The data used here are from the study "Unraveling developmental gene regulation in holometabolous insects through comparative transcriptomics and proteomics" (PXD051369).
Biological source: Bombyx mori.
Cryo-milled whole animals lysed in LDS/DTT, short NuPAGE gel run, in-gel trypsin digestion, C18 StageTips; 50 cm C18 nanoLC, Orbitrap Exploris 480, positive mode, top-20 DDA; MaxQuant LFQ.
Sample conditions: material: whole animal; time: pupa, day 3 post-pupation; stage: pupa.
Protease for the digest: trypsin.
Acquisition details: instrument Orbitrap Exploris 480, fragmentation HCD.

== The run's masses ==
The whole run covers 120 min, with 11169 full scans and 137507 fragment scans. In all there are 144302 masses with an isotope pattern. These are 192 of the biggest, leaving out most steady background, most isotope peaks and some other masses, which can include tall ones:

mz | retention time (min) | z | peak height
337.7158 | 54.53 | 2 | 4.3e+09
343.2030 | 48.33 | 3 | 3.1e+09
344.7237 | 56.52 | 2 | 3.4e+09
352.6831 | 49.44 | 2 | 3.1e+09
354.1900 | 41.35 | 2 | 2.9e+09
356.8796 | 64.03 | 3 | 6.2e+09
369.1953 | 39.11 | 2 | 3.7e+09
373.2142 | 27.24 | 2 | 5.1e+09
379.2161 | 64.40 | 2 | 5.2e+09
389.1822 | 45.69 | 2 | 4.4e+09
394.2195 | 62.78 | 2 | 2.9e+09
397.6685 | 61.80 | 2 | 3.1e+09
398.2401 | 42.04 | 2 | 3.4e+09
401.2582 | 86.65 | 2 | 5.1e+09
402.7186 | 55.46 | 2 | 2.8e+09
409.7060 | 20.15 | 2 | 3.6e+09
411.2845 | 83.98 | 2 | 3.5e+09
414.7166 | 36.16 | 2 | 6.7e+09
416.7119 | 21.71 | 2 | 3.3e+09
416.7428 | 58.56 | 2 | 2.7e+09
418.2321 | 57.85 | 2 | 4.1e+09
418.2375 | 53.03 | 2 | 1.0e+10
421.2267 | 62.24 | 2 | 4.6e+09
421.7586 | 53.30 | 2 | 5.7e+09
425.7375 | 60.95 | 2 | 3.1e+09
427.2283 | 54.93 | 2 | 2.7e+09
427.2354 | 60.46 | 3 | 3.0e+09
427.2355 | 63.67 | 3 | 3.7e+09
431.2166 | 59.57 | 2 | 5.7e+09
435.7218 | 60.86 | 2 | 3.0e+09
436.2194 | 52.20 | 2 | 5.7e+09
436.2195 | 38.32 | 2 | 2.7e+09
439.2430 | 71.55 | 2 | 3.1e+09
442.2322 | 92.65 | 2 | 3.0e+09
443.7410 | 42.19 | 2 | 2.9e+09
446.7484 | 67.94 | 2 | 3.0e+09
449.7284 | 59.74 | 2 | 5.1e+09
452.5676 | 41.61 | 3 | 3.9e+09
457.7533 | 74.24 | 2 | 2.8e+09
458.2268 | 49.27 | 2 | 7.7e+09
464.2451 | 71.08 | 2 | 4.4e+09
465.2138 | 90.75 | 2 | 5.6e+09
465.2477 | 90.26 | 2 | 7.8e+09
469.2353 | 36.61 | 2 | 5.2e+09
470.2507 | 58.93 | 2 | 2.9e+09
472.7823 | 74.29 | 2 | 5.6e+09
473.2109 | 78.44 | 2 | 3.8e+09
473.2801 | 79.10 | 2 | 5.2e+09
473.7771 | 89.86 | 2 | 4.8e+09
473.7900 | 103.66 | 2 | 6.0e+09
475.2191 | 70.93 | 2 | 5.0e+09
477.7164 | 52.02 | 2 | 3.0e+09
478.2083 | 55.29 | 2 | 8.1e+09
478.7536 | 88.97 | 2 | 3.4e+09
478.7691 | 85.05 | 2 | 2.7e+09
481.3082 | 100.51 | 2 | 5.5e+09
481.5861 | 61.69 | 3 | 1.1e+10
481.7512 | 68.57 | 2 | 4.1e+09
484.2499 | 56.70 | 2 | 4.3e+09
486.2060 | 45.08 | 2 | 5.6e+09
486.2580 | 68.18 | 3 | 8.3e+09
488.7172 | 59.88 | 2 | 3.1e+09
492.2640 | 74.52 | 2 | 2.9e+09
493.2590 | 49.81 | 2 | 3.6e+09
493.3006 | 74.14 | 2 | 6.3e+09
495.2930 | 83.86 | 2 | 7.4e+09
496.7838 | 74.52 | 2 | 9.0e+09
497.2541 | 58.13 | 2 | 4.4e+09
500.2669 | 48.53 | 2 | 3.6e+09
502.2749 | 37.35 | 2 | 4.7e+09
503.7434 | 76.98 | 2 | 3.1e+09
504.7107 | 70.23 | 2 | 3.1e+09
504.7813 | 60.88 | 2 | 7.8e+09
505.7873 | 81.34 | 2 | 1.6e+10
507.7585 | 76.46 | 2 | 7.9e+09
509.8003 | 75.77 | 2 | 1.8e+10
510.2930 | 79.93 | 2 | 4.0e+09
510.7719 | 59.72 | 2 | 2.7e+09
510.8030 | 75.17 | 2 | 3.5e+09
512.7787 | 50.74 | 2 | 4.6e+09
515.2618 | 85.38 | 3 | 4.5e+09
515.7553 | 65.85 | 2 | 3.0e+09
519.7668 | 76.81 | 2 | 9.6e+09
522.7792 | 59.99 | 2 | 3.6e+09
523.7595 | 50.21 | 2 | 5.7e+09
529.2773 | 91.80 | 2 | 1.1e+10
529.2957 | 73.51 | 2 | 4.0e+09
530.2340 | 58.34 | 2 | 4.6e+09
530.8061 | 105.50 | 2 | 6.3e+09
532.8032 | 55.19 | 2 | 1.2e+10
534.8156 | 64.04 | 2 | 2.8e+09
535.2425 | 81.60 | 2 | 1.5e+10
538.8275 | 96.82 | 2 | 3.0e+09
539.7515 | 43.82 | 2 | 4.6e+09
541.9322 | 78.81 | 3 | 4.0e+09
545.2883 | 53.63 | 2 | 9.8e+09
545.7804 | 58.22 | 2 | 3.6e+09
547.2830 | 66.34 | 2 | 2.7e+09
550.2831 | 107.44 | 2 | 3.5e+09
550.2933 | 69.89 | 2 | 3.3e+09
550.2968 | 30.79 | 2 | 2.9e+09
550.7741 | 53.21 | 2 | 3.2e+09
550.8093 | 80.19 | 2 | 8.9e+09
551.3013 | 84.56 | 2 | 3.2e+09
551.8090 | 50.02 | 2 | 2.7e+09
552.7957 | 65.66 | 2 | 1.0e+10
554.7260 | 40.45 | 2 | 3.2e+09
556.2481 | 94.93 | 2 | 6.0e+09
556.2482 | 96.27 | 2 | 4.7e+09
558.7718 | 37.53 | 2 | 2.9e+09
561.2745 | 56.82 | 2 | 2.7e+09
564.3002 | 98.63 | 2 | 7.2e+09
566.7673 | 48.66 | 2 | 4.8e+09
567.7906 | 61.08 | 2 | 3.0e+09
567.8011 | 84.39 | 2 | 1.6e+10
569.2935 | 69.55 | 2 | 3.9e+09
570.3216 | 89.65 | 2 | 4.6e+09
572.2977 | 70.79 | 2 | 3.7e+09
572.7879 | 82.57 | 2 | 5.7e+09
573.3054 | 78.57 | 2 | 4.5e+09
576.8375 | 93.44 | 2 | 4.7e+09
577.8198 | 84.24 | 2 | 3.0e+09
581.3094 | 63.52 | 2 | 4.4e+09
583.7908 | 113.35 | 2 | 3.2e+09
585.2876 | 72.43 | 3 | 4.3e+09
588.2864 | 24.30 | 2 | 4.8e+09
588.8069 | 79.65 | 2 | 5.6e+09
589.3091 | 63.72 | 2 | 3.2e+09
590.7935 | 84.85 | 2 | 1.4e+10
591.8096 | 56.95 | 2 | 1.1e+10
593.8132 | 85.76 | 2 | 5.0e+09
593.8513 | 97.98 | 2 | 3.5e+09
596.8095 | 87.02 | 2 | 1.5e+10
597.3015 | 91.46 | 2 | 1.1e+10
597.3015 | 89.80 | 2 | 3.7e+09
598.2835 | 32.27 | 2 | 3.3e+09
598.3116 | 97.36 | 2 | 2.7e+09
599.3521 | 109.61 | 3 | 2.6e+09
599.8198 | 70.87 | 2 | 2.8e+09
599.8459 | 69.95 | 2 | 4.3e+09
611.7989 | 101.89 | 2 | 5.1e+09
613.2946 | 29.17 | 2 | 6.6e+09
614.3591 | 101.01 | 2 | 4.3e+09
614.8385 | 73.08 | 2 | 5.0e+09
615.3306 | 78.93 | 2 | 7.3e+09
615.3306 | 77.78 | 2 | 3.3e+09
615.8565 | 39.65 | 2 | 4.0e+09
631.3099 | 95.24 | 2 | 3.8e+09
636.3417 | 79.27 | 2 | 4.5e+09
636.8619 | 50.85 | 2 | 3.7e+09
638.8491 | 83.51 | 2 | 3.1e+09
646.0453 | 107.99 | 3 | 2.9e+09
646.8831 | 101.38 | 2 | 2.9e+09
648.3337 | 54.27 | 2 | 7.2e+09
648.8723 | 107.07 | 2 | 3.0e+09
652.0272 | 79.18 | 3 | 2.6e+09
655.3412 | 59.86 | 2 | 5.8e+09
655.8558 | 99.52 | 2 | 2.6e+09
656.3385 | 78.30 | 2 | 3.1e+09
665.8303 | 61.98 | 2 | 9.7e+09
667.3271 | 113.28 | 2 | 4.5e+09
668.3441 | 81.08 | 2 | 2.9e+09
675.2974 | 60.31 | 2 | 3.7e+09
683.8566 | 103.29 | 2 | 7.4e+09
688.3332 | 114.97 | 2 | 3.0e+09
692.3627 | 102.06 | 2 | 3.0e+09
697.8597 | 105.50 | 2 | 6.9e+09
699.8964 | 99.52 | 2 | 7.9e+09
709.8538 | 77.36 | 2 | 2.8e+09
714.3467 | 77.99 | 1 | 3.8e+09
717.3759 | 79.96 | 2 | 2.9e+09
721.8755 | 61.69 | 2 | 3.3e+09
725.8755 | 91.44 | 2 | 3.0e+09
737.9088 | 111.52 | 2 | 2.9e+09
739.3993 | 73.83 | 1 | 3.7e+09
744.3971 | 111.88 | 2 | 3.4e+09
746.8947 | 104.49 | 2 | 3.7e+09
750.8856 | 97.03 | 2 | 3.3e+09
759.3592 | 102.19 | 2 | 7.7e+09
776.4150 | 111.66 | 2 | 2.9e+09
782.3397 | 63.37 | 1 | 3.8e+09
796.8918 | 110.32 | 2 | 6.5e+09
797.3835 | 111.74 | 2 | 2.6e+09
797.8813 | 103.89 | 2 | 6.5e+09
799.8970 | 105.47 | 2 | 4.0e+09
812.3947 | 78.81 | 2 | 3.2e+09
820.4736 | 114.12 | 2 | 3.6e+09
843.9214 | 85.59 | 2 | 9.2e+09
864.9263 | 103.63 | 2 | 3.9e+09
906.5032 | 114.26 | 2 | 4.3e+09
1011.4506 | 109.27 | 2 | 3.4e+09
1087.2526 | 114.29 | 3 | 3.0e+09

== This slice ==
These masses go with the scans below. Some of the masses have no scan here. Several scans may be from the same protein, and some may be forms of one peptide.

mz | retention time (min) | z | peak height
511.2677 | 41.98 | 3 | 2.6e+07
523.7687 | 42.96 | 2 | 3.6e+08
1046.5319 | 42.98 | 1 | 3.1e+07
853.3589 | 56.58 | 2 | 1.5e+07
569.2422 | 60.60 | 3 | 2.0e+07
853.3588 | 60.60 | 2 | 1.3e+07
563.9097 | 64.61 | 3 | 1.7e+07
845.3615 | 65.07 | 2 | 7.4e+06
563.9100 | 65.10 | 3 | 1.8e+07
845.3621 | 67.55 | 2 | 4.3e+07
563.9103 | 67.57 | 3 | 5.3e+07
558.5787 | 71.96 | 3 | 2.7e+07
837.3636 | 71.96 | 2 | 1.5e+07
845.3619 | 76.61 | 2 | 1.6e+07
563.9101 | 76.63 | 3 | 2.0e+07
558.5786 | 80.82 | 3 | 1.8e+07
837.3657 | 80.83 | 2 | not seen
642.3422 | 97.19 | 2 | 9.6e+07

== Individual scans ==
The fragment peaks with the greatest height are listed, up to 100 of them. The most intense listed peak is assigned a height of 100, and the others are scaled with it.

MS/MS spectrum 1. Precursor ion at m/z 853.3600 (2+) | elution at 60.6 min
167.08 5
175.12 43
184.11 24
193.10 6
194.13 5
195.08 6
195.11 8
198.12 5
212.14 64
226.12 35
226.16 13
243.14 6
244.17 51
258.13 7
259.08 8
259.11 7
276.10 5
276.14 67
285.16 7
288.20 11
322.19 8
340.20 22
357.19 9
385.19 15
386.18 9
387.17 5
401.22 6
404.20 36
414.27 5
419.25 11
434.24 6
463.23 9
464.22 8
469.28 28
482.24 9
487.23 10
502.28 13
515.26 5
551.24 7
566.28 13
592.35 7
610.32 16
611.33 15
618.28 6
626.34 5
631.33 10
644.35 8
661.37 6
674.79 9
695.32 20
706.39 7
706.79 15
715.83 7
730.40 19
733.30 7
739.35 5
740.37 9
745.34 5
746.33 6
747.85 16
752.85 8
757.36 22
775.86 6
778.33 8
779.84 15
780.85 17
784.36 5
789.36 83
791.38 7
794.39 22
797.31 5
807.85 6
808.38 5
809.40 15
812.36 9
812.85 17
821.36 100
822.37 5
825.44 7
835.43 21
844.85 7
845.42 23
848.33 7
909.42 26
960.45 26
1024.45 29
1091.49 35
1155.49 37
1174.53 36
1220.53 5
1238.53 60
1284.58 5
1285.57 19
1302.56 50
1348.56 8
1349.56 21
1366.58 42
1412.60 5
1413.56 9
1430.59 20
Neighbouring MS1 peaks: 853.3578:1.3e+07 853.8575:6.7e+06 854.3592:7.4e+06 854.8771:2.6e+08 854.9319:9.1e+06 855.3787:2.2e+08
Peak assignments: 175.12 is y1; 288.20 is y2; 419.25 is y3; 502.28 is y4-CH4SO; 551.24 is b4; 566.28 is y4; 631.33 is y5-CH4SO; 695.32 is y5; 794.39 is y6; 797.31 is b6; 821.36 is parent-CH4SO^2+; 844.85 is parent-NH3^2+; 845.42 is y7-CH4SO; 909.42 is y7; 960.45 is y8-CH4SO; 1024.45 is y8; 1091.49 is y9-CH4SO; 1155.49 is y9
Leading candidate: MKQM(diox)MDDVEM(ox)MIR, unlikely
Protein: Sex-specific storage-protein 1 (SP1, P09179), if the peptide is right

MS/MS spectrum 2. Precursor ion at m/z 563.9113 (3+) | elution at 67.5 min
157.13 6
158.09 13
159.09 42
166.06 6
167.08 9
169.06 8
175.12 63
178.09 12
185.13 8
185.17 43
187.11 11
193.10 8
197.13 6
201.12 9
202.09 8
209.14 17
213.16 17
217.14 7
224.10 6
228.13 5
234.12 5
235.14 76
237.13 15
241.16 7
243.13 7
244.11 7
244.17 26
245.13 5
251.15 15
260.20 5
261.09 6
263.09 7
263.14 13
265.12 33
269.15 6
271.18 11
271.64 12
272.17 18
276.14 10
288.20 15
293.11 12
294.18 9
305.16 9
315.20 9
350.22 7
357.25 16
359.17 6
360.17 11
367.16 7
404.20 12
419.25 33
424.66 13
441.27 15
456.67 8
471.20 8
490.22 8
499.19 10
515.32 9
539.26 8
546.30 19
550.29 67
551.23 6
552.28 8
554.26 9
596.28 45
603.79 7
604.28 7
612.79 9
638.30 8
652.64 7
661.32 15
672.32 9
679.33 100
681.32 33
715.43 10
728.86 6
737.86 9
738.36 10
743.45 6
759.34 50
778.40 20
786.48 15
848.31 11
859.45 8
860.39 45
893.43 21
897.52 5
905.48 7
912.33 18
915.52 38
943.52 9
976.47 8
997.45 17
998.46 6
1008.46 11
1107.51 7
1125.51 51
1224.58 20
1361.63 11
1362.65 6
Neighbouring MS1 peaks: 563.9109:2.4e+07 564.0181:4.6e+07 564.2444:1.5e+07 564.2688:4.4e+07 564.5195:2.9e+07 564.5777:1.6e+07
Peak assignments: 158.09 is y1-NH3; 175.12 is y1; 271.18 is y2-NH3; 276.14 is b2; 288.20 is y2; 404.20 is b3; 419.25 is y3; 456.67 is b7^2+; 550.29 is y4; 661.32 is y5-H2O; 679.33 is y5; 778.40 is y6; 893.43 is y7; 912.33 is b7; 1008.46 is y8
Leading candidate: M(ox)KQM(ox)MDDVEMMIR, possible / M(ox)KQMM(ox)DDVEMMIR, unlikely
Protein: Sex-specific storage-protein 1 (SP1, P09179)
Further peaks fit a co-eluting peptide: VYEGSGWLHVGAHTYGYNSR (4+, m/z 564.02): 263.14 is b2; 539.26 is y4; 596.28 is y5; 759.34 is y6; 860.39 is y7; 1125.51 is y10; 1224.58 is y11

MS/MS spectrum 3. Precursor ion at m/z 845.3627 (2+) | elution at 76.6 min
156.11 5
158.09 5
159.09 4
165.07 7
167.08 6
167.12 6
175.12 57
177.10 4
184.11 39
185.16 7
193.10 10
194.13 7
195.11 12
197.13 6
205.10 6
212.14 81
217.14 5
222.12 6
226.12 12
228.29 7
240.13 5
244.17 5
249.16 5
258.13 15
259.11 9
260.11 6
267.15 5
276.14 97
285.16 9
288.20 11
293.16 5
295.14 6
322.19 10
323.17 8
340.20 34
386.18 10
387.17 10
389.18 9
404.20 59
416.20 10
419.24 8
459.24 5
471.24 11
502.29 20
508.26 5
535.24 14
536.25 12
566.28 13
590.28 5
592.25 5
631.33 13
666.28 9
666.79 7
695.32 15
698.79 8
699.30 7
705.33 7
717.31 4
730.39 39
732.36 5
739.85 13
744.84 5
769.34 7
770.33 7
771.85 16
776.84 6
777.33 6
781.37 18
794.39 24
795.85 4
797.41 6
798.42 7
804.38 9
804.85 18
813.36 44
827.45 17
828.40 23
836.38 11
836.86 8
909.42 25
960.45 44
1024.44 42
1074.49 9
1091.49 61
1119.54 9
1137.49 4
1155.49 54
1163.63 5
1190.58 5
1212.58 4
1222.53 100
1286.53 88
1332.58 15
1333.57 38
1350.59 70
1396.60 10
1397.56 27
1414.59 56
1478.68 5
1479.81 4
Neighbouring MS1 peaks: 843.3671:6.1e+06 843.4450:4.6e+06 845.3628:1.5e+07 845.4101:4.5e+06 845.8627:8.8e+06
Peak assignments: 158.09 is y1-NH3; 175.12 is y1; 212.14 is b2-CH4SO; 258.13 is b2-H2O; 259.11 is b2-NH3; 276.14 is b2; 288.20 is y2; 340.20 is b3-CH4SO; 386.18 is b3-H2O; 387.17 is b3-NH3; 404.20 is b3; 419.24 is y3; 471.24 is b4-CH4SO; 502.29 is y4-CH4SO; 535.24 is b4; 566.28 is y4; 631.33 is y5-CH4SO; 666.28 is b5; 695.32 is y5; 698.79 is y11-H2O^2+; 717.31 is b6-CH4SO; 730.39 is y6-CH4SO; 739.85 is y12-CH4SO^2+; 771.85 is y12^2+; 794.39 is y6; 813.36 is parent-CH4SO^2+; 836.86 is parent-NH3^2+; 909.42 is y7; 960.45 is y8-CH4SO; 1024.44 is y8; 1091.49 is y9-CH4SO; 1137.49 is y9-H2O; 1155.49 is y9; 1222.53 is y10-CH4SO; 1286.53 is y10; 1350.59 is y11-CH4SO; 1397.56 is y11-NH3; 1414.59 is y11; 1478.68 is y12-CH4SO
Leading candidate: M(ox)KQMMDDVEM(ox)MIR, likely / M(ox)KQMMDDVEMM(ox)IR, unlikely
Protein: Sex-specific storage-protein 1 (SP1, P09179)

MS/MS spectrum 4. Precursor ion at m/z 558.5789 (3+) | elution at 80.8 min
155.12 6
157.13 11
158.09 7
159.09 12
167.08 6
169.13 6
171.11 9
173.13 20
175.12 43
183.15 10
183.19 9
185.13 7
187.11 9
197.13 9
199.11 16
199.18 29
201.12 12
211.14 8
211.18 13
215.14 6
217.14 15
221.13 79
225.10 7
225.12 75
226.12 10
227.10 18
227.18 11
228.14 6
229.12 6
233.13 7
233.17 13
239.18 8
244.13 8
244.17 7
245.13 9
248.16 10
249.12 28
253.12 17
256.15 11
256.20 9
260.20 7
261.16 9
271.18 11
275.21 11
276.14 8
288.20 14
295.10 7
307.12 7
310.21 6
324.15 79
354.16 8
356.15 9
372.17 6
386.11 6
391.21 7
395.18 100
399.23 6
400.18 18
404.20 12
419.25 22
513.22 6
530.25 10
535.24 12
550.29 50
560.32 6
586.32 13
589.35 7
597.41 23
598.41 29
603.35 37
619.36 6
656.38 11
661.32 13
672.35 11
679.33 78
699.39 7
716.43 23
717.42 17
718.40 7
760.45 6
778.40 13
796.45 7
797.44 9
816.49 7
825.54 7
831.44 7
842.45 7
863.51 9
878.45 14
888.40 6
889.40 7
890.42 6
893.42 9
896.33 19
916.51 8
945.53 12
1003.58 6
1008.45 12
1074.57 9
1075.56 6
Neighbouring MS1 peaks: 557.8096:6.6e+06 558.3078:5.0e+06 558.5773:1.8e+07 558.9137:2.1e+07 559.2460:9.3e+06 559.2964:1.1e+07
Peak assignments: 158.09 is y1-NH3; 175.12 is y1; 271.18 is y2-NH3; 276.14 is b2; 288.20 is y2; 404.20 is b3; 419.25 is y3; 535.24 is b4; 550.29 is y4; 661.32 is y5-H2O; 679.33 is y5; 778.40 is y6; 893.42 is y7; 896.33 is b7; 1008.45 is y8
Leading candidate: M(ox)KQMMDDVEMMIR, probable
Protein: Sex-specific storage-protein 1 (SP1, P09179)

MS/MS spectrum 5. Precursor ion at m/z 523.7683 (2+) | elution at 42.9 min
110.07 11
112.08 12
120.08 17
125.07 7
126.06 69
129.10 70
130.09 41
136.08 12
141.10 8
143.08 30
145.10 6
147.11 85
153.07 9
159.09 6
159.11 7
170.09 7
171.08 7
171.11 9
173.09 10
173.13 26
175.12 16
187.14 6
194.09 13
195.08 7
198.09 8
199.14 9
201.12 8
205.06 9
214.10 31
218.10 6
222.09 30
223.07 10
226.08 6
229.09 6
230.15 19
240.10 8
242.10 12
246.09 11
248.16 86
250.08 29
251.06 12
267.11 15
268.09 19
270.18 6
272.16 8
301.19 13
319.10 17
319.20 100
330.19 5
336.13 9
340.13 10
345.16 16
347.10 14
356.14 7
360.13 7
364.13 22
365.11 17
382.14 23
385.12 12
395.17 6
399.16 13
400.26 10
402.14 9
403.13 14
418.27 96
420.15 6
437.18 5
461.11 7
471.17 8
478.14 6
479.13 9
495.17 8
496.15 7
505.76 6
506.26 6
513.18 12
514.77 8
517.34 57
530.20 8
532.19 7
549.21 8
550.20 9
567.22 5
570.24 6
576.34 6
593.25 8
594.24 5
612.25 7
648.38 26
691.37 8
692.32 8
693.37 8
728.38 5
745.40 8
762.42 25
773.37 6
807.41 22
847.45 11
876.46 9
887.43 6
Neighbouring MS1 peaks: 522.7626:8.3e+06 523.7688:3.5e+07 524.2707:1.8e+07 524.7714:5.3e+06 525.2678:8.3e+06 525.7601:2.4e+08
Peak assignments: 129.10 is y1-H2O; 130.09 is y1-NH3; 143.08 is a1; 145.10 is internal AT-CO; 147.11 is y1; 171.08 is b1; 171.11 is internal VA; 173.09 is internal AT; 199.14 is internal VV; 201.12 is y4-NH3^2+; 218.10 is internal NM-CO; 229.09 is internal NN; 230.15 is y2-H2O; 246.09 is internal NM; 248.16 is y2; 267.11 is b2-H2O; 268.09 is b2-NH3; 270.18 is internal VVA; 272.16 is internal VAT; 301.19 is y3-H2O; 319.20 is y3; 330.19 is internal MVV; 345.16 is internal NMV; 360.13 is internal NNM; 382.14 is b3-NH3; 399.16 is b3; 400.26 is y4-H2O; 418.27 is y4; 513.18 is b4-NH3; 514.77 is parent-H2O^2+; 517.34 is y5; 530.20 is b4; 612.25 is b5-NH3; 648.38 is y6; 745.40 is y7-NH3; 762.42 is y7; 876.46 is y8
Leading candidate: (ac)-QNNMVVATK, probable
Protein: Sex-specific storage-protein 1 (SP1, P09179)

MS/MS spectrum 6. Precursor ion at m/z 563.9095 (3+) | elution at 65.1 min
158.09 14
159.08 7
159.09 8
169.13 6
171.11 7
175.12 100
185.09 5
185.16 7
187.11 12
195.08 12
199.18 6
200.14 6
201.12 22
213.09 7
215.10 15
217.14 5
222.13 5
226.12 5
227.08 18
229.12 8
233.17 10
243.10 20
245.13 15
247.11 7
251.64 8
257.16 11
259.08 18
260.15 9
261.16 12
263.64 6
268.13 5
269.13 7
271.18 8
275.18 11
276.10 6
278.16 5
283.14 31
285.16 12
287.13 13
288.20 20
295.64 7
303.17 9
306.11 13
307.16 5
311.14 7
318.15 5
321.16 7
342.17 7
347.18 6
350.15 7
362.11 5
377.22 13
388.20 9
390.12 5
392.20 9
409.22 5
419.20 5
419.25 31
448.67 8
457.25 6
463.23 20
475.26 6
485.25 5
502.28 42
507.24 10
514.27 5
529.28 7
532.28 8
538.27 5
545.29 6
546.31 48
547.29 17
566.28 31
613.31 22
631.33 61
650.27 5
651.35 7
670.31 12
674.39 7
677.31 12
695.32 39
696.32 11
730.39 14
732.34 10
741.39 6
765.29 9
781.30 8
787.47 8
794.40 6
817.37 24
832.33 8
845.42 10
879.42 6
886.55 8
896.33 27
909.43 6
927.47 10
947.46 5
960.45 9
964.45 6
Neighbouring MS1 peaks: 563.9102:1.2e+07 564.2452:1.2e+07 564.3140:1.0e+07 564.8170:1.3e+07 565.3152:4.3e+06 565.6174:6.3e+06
Peak assignments: 158.09 is y1-NH3; 175.12 is y1; 260.15 is b2; 271.18 is y2-NH3; 288.20 is y2; 362.11 is internal MDD; 388.20 is b3; 419.25 is y3; 448.67 is b7^2+; 502.28 is y4-CH4SO; 566.28 is y4; 631.33 is y5-CH4SO; 677.31 is y5-H2O; 695.32 is y5; 730.39 is y6-CH4SO; 781.30 is b6; 794.40 is y6; 845.42 is y7-CH4SO; 896.33 is b7; 909.43 is y7; 960.45 is y8-CH4SO
Leading candidate: MKQM(ox)MDDVEM(ox)MIR, possible / MKQMM(ox)DDVEM(ox)MIR, possible / MKQM(ox)MDDVEMM(ox)IR, unlikely
Protein: Sex-specific storage-protein 1 (SP1, P09179)

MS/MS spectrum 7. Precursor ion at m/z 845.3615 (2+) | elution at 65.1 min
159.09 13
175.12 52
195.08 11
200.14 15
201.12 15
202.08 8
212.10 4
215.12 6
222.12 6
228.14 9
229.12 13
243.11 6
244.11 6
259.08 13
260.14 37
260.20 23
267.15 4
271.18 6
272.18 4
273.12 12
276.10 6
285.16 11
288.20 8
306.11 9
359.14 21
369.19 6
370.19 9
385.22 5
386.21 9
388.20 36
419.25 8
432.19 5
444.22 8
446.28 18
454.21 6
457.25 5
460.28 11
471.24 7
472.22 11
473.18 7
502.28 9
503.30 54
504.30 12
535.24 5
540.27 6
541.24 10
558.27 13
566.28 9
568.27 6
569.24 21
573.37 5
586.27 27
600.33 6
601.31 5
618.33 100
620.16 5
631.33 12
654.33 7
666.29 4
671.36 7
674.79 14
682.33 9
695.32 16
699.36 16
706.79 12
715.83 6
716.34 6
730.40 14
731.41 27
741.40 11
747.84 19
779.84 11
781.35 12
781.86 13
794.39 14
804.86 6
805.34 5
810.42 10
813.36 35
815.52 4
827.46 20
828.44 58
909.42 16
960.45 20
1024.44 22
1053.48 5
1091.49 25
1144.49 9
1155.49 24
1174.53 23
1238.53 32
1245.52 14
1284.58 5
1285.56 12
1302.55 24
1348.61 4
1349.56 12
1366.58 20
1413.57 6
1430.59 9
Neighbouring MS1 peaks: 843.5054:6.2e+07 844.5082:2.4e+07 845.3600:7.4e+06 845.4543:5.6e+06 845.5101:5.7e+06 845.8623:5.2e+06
Compared with scan 4, the neutral mass is about 15.99 Da heavier. Recurring here: that scan's b4, y1 and y2. Shifted by that mass: scan 4's y4 to 566.28, y5 to 695.32, y6 to 794.39, y7 to 909.42, y8 to 1024.44.
Peak assignments: 175.12 is y1; 243.11 is b2-NH3; 260.14 is b2; 271.18 is y2-NH3; 288.20 is y2; 370.19 is b3-H2O; 388.20 is b3; 471.24 is b4-CH4SO; 502.28 is y4-CH4SO; 535.24 is b4; 566.28 is y4; 569.24 is y9-H2O^2+; 631.33 is y5-CH4SO; 695.32 is y5; 706.79 is y11-H2O^2+; 730.40 is y6-CH4SO; 747.84 is y12-CH4SO^2+; 779.84 is y12^2+; 794.39 is y6; 813.36 is parent-CH4SO^2+; 909.42 is y7; 960.45 is y8-CH4SO; 1024.44 is y8; 1091.49 is y9-CH4SO; 1155.49 is y9; 1238.53 is y10-CH4SO; 1366.58 is y11-CH4SO; 1413.57 is y11-NH3; 1430.59 is y11
Leading candidate: MKQM(ox)MDDVEMM(ox)IR, possible / MKQM(ox)MDDVEM(ox)MIR, possible
Protein: Sex-specific storage-protein 1 (SP1, P09179)

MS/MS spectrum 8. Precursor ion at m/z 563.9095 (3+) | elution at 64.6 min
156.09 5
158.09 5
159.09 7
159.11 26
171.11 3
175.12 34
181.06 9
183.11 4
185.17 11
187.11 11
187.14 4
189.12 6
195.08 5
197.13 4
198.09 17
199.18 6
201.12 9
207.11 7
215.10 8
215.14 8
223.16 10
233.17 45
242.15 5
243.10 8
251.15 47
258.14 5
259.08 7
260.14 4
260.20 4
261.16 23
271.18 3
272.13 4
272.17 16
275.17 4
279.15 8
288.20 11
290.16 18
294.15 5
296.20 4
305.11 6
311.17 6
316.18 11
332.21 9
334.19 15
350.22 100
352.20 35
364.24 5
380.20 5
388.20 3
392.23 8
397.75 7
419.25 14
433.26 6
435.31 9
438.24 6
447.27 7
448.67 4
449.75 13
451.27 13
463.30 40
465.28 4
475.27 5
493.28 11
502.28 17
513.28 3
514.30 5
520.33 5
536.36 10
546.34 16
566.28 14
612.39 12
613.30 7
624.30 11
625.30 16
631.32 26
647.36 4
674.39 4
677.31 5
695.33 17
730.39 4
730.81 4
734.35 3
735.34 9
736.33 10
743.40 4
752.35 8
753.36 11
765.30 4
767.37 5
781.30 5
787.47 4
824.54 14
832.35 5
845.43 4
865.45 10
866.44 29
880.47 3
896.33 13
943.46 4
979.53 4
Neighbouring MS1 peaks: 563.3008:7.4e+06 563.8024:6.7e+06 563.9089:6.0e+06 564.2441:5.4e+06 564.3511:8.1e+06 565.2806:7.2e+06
Peak assignments: 158.09 is y1-NH3; 175.12 is y1; 260.14 is b2; 271.18 is y2-NH3; 288.20 is y2; 388.20 is b3; 419.25 is y3; 448.67 is b7^2+; 502.28 is y4-CH4SO; 566.28 is y4; 631.32 is y5-CH4SO; 677.31 is y5-H2O; 695.33 is y5; 730.39 is y6-CH4SO; 781.30 is b6; 845.43 is y7-CH4SO; 896.33 is b7
Leading candidate: MKQM(ox)MDDVEM(ox)MIR, possible / MKQMM(ox)DDVEM(ox)MIR, possible
Protein: Sex-specific storage-protein 1 (SP1, P09179)

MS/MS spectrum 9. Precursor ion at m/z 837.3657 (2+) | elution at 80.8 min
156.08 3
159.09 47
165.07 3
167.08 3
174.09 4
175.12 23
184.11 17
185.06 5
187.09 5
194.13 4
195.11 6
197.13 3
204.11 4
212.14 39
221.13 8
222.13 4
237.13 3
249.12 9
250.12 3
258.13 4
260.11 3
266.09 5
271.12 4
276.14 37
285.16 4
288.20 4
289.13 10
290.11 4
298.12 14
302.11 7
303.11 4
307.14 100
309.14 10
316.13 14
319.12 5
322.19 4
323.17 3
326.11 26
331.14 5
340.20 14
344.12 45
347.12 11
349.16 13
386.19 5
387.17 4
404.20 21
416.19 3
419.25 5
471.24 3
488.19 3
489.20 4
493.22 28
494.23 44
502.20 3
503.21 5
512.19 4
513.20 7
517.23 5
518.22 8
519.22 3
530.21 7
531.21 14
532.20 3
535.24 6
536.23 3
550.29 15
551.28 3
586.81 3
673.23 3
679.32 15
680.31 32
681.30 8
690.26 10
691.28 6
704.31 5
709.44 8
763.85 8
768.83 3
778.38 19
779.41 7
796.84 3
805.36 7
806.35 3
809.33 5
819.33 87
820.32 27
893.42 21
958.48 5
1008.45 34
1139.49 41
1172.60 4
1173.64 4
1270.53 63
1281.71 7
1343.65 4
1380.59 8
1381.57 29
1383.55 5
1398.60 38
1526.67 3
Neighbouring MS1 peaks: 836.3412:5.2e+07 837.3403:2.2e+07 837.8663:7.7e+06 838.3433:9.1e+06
The same neutral mass as scan 4, in a different charge state and at about the same time. Shared peaks include that scan's b3, b4, y1, y2, y3, y4, y7 and y8.
Peak assignments: 175.12 is y1; 212.14 is b2-CH4SO; 258.13 is b2-H2O; 276.14 is b2; 288.20 is y2; 340.20 is b3-CH4SO; 386.19 is b3-H2O; 387.17 is b3-NH3; 404.20 is b3; 419.25 is y3; 471.24 is b4-CH4SO; 489.20 is b8-H2O^2+; 517.23 is b4-H2O; 535.24 is b4; 550.29 is y4; 763.85 is y12^2+; 805.36 is parent-CH4SO^2+; 893.42 is y7; 1008.45 is y8; 1139.49 is y9; 1270.53 is y10; 1380.59 is y11-H2O; 1381.57 is y11-NH3; 1398.60 is y11
Leading candidate: M(ox)KQMMDDVEMMIR, confident
Protein: Sex-specific storage-protein 1 (SP1, P09179)

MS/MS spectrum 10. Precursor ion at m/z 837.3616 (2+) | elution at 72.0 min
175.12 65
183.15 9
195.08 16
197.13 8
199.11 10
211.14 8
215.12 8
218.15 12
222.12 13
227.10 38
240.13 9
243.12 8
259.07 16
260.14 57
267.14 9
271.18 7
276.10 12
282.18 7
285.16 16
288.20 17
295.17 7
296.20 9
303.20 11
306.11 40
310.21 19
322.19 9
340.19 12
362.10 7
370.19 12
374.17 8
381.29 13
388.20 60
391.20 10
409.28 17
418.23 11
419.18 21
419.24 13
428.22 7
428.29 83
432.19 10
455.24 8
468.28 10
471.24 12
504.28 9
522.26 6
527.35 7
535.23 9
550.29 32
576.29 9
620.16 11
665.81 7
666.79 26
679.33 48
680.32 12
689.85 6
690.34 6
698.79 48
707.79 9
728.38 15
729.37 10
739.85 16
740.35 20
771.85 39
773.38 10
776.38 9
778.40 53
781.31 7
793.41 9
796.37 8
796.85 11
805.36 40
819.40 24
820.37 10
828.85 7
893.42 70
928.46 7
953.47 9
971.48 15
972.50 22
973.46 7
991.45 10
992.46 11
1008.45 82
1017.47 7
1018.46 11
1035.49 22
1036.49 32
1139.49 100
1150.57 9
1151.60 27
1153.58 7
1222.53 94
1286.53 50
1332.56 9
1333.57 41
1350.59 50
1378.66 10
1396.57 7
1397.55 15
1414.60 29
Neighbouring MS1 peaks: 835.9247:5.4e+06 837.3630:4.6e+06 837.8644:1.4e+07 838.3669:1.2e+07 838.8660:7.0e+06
Same neutral mass as scan 4, at another charge, but 9 min earlier. A modification may sit on another residue here, which would move the fragments between the two sites. Shared peaks include scan 4's y1, y2, y3, y4, y5, y6, y7 and y8.
Peak assignments: 175.12 is y1; 243.12 is b2-NH3; 260.14 is b2; 271.18 is y2-NH3; 276.10 is internal QM(ox); 288.20 is y2; 362.10 is internal MDD; 370.19 is b3-H2O; 388.20 is b3; 419.24 is y3; 471.24 is b4-CH4SO; 535.23 is b4; 550.29 is y4; 679.33 is y5; 698.79 is y11-H2O^2+; 707.79 is y11^2+; 739.85 is y12-CH4SO^2+; 740.35 is y12-CH4SO^2+ 13C; 771.85 is y12^2+; 778.40 is y6; 781.31 is b6; 805.36 is parent-CH4SO^2+; 828.85 is parent-NH3^2+; 893.42 is y7; 1008.45 is y8; 1139.49 is y9; 1222.53 is y10-CH4SO; 1286.53 is y10; 1350.59 is y11-CH4SO; 1396.57 is y11-H2O; 1397.55 is y11-NH3; 1414.60 is y11
Leading candidate: MKQM(ox)MDDVEMMIR, confident
Protein: Sex-specific storage-protein 1 (SP1, P09179)

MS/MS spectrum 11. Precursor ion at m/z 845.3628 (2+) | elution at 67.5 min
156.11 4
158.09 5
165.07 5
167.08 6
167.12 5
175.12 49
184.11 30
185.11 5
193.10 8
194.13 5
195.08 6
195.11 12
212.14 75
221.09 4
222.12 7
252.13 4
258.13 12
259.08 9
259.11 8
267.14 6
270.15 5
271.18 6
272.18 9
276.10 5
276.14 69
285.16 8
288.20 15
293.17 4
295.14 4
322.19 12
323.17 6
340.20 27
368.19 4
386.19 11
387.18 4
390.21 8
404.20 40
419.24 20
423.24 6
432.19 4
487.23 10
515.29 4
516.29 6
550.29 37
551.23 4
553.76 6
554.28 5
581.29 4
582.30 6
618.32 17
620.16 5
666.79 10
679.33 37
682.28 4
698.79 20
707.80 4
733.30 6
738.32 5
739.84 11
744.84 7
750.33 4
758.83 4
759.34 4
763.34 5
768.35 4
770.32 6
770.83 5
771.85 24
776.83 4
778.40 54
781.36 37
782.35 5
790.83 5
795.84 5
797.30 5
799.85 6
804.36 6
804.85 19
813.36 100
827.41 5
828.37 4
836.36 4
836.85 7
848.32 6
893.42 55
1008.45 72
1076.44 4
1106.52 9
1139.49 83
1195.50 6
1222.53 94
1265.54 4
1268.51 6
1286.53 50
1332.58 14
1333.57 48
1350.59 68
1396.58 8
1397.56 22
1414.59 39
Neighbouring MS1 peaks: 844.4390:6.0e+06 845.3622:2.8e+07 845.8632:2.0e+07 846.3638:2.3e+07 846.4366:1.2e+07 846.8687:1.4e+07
Relative to scan 9, this peptide measures about 15.99 Da heavier. Recurring here: that scan's b3, y1, y2, y3, y4, y7, y8 and y9. Moved by the same mass, divided by the ion's charge: scan 9's b4 to 551.23, y10 to 1286.53, y11 to 1414.59, y12^2+ to 771.85.
Peak assignments: 158.09 is y1-NH3; 175.12 is y1; 212.14 is b2-CH4SO; 258.13 is b2-H2O; 259.11 is b2-NH3; 271.18 is y2-NH3; 276.10 is internal QM(ox); 276.14 is b2; 288.20 is y2; 340.20 is b3-CH4SO; 386.19 is b3-H2O; 387.18 is b3-NH3; 404.20 is b3; 419.24 is y3; 487.23 is b4-CH4SO; 550.29 is y4; 551.23 is b4; 679.33 is y5; 682.28 is b5; 698.79 is y11-H2O^2+; 707.80 is y11^2+; 733.30 is b6-CH4SO; 739.84 is y12-CH4SO^2+; 771.85 is y12^2+; 778.40 is y6; 797.30 is b6; 813.36 is parent-CH4SO^2+; 836.36 is parent-H2O^2+; 836.85 is parent-NH3^2+; 893.42 is y7; 1008.45 is y8; 1076.44 is b9-CH4SO; 1139.49 is y9; 1222.53 is y10-CH4SO; 1268.51 is y10-H2O; 1286.53 is y10; 1350.59 is y11-CH4SO; 1396.58 is y11-H2O; 1397.56 is y11-NH3; 1414.59 is y11
Leading candidate: M(ox)KQM(ox)MDDVEMMIR, confident
Protein: Sex-specific storage-protein 1 (SP1, P09179)

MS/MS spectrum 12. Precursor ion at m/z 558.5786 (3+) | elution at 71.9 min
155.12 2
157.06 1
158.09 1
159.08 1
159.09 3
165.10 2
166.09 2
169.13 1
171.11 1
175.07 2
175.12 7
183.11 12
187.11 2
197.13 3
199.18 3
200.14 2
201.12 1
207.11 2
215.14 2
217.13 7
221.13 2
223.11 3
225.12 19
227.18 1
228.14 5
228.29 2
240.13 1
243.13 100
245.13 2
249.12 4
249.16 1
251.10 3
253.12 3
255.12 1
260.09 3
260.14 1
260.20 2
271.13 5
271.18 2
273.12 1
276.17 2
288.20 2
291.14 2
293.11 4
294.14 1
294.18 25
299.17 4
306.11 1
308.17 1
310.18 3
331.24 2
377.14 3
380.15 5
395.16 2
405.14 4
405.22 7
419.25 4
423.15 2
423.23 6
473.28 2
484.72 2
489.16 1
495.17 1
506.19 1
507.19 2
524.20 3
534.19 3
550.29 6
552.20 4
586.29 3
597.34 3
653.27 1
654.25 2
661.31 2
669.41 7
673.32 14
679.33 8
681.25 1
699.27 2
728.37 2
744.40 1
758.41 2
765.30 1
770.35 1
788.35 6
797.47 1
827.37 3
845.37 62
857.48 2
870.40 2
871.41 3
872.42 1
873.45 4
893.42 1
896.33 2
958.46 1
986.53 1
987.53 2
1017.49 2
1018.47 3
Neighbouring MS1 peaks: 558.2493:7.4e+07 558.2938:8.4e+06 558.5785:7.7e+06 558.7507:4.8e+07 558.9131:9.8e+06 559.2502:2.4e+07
Peak assignments: 158.09 is y1-NH3; 175.12 is y1; 260.14 is b2; 271.18 is y2-NH3; 288.20 is y2; 550.29 is y4; 661.31 is y5-H2O; 679.33 is y5; 893.42 is y7; 896.33 is b7
Leading candidate: MKQM(ox)MDDVEMMIR, possible / MKQMM(ox)DDVEMMIR, possible
Protein: Sex-specific storage-protein 1 (SP1, P09179)

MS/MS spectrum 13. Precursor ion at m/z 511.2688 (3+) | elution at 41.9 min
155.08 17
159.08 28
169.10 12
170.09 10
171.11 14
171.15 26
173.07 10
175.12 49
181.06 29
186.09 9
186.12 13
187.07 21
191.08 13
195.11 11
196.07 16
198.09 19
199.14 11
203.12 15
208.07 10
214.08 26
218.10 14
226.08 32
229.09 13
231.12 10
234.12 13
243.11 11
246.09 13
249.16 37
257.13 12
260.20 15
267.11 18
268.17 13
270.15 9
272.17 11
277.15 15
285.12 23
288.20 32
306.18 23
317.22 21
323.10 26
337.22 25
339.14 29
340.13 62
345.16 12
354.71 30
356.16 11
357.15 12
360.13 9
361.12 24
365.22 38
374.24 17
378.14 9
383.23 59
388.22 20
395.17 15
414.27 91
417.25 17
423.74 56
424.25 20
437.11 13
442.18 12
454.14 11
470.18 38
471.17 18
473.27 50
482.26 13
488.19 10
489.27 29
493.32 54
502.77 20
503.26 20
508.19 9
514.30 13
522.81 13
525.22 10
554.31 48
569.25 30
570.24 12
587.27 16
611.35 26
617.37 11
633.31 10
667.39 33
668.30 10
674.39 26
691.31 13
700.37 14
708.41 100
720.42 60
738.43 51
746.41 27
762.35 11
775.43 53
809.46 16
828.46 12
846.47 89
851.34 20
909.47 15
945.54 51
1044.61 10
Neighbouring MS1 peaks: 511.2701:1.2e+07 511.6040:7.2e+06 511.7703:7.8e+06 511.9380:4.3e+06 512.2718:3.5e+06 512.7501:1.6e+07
Peak assignments: 226.08 is b2-NH3; 243.11 is b2; 260.20 is y2; 339.14 is b3-H2O; 340.13 is b3-NH3; 345.16 is internal NMV; 357.15 is b3; 360.13 is internal NNM; 374.24 is y3; 388.22 is y6^2+; 423.74 is y7^2+; 470.18 is b4-H2O; 471.17 is b4-NH3; 473.27 is y8^2+; 489.27 is y4; 514.30 is y9-NH3^2+; 522.81 is y9^2+; 569.25 is b5-H2O; 570.24 is b5-NH3; 587.27 is b5; 674.39 is y5; 775.43 is y6; 828.46 is y7-H2O; 846.47 is y7; 945.54 is y8; 1044.61 is y9
Leading candidate: QNNMVVATK(cam)DNLK, likely
Protein: Sex-specific storage-protein 1 (SP1, P09179), if the peptide is right

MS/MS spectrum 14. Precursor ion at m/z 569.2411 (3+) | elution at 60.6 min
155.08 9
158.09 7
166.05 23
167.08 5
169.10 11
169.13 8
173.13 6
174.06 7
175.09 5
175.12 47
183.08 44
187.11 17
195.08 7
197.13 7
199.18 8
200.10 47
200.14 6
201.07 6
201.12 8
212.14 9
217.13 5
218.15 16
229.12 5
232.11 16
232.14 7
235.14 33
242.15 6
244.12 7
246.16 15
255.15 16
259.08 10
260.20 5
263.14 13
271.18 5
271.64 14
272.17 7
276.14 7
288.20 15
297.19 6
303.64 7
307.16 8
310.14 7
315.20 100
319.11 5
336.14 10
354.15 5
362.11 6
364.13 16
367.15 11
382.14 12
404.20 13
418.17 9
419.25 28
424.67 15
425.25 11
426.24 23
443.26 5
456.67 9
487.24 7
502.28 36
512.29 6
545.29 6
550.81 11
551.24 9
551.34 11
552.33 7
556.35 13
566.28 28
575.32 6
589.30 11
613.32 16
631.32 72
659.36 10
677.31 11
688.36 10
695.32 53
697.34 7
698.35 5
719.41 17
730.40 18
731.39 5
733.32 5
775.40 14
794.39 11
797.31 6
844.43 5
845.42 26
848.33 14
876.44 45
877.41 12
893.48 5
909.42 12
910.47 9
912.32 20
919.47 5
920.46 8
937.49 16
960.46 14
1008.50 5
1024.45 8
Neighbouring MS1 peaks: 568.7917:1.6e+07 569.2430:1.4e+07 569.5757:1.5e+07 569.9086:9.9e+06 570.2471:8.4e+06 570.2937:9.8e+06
Relative to scan 11, this peptide measures about 15.99 Da heavier. Shared peaks include scan 11's b4, b6, y1, y2 and y3. Moved by the same mass: that scan's y4 to 566.28, y5 to 695.32, y6 to 794.39, y7 to 909.42, y8 to 1024.45.
Peak assignments: 158.09 is y1-NH3; 175.12 is y1; 271.18 is y2-NH3; 288.20 is y2; 419.25 is y3; 456.67 is b7^2+; 502.28 is y4-CH4SO; 551.24 is b4; 566.28 is y4; 631.32 is y5-CH4SO; 677.31 is y5-H2O; 695.32 is y5; 730.40 is y6-CH4SO; 794.39 is y6; 797.31 is b6; 845.42 is y7-CH4SO; 909.42 is y7; 1024.45 is y8
Leading candidate: MKQM(diox)MDDVEM(ox)MIR, possible / M(diox)KQMMDDVEM(ox)MIR, unlikely / MKQMM(diox)DDVEM(ox)MIR, unlikely
Protein: Sex-specific storage-protein 1 (SP1, P09179)

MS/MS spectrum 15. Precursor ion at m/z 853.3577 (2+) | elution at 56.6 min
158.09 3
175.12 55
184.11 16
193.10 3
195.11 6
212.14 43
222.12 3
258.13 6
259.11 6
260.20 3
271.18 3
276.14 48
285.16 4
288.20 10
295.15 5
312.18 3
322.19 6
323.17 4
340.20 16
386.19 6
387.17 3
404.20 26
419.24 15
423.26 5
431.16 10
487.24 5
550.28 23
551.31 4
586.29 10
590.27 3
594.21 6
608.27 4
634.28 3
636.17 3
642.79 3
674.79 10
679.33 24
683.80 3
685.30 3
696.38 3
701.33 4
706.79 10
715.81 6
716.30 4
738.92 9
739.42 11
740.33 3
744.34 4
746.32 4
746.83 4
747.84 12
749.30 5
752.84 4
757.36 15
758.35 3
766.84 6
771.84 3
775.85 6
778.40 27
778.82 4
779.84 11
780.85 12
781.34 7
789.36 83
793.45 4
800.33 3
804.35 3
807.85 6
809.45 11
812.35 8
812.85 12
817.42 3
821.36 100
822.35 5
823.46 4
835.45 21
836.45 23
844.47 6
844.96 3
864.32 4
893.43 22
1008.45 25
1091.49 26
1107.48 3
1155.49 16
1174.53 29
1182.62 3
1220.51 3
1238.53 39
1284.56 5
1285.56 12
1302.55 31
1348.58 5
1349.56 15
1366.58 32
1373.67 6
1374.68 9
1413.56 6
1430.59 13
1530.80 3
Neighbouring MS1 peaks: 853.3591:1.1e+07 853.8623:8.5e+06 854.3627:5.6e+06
Compared with scan 11, the neutral mass is about 15.99 Da heavier. Shared peaks include scan 11's y1, y2, y3, y4, y5, y6, y7 and y8. Moved by the same mass, divided by the ion's charge: scan 11's y11 to 1430.59, y12^2+ to 779.84.
Peak assignments: 158.09 is y1-NH3; 175.12 is y1; 212.14 is b2-CH4SO; 258.13 is b2-H2O; 259.11 is b2-NH3; 271.18 is y2-NH3; 276.14 is b2; 288.20 is y2; 340.20 is b3-CH4SO; 386.19 is b3-H2O; 387.17 is b3-NH3; 404.20 is b3; 419.24 is y3; 550.28 is y4; 634.28 is b5-CH4SO; 679.33 is y5; 706.79 is y11-H2O^2+; 778.40 is y6; 779.84 is y12^2+; 821.36 is parent-CH4SO^2+; 893.43 is y7; 1008.45 is y8; 1413.56 is y11-NH3; 1430.59 is y11
Leading candidate: M(ox)KQMM(diox)DDVEMMIR, likely / M(ox)KQM(diox)MDDVEMMIR, unlikely
Protein: Sex-specific storage-protein 1 (SP1, P09179)

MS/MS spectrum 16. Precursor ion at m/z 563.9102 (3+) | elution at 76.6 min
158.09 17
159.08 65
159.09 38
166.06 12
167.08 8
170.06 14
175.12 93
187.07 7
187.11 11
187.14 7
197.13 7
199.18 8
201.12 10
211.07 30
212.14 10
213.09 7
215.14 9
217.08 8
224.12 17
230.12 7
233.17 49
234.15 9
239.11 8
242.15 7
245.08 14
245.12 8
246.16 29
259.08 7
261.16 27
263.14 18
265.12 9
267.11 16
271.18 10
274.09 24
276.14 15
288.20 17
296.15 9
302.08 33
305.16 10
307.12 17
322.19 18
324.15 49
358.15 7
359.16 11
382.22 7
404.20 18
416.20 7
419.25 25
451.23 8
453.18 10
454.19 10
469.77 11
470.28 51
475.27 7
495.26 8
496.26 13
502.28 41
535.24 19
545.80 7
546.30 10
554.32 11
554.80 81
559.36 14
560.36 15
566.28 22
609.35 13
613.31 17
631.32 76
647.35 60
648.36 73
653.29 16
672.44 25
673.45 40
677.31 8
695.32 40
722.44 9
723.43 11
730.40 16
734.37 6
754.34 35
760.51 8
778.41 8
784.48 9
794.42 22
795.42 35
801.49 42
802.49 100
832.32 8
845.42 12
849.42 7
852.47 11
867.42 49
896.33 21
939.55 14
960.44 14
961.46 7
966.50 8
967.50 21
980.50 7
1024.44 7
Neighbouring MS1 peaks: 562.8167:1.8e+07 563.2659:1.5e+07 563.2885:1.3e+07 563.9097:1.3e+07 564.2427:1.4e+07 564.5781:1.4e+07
The same neutral mass as scan 11, in a different charge state, but 9 min later. A modification may sit on another residue here, which would move the fragments between the two sites. The peaks in common include scan 11's b2, b3, y1, y2 and y3.
Peak assignments: 158.09 is y1-NH3; 175.12 is y1; 212.14 is b2-CH4SO; 271.18 is y2-NH3; 276.14 is b2; 288.20 is y2; 404.20 is b3; 419.25 is y3; 502.28 is y4-CH4SO; 535.24 is b4; 566.28 is y4; 631.32 is y5-CH4SO; 677.31 is y5-H2O; 695.32 is y5; 730.40 is y6-CH4SO; 845.42 is y7-CH4SO; 896.33 is b7; 960.44 is y8-CH4SO; 1024.44 is y8
Leading candidate: M(ox)KQMMDDVEM(ox)MIR, probable / M(ox)KQMMDDVEMM(ox)IR, unlikely
Protein: Sex-specific storage-protein 1 (SP1, P09179)

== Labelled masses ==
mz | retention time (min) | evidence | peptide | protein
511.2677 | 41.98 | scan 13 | QNNMVVATK(cam)DNLK (uncertain) | SP1, if the peptide is right
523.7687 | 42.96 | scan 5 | (ac)-QNNMVVATK | SP1
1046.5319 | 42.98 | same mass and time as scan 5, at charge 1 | (ac)-QNNMVVATK | SP1
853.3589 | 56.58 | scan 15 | M(ox)KQMM(diox)DDVEMMIR (site uncertain) | SP1
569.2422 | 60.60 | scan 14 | MKQM(diox)MDDVEM(ox)MIR (site uncertain) | SP1
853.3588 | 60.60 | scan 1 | MKQM(diox)MDDVEM(ox)MIR (only a guess) | SP1, if the peptide is right
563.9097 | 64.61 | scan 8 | MKQM(ox)MDDVEM(ox)MIR (site uncertain) | SP1
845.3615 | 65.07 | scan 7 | MKQM(ox)MDDVEMM(ox)IR (site uncertain) | SP1
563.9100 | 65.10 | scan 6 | MKQM(ox)MDDVEM(ox)MIR (site uncertain) | SP1
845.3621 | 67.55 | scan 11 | M(ox)KQM(ox)MDDVEMMIR | SP1
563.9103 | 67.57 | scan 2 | M(ox)KQM(ox)MDDVEMMIR (site uncertain) | SP1
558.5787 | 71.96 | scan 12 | MKQM(ox)MDDVEMMIR (site uncertain) | SP1
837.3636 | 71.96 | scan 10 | MKQM(ox)MDDVEMMIR | SP1
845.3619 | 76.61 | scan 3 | M(ox)KQMMDDVEM(ox)MIR (site uncertain) | SP1
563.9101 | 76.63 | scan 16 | M(ox)KQMMDDVEM(ox)MIR (site uncertain) | SP1
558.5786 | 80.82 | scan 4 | M(ox)KQMMDDVEMMIR | SP1
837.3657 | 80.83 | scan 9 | M(ox)KQMMDDVEMMIR | SP1
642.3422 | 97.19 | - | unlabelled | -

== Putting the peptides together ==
- Scans 2, 3, 4, 5, 6, 7, 8, 9, 10, 11, 12, 14, 15 and 16: 2 peptides of Sex-specific storage-protein 1 (SP1, P09179). These scans cover residues 320-328 and 333-345 of its 747 residues. Scans 1 and 13 may belong here too.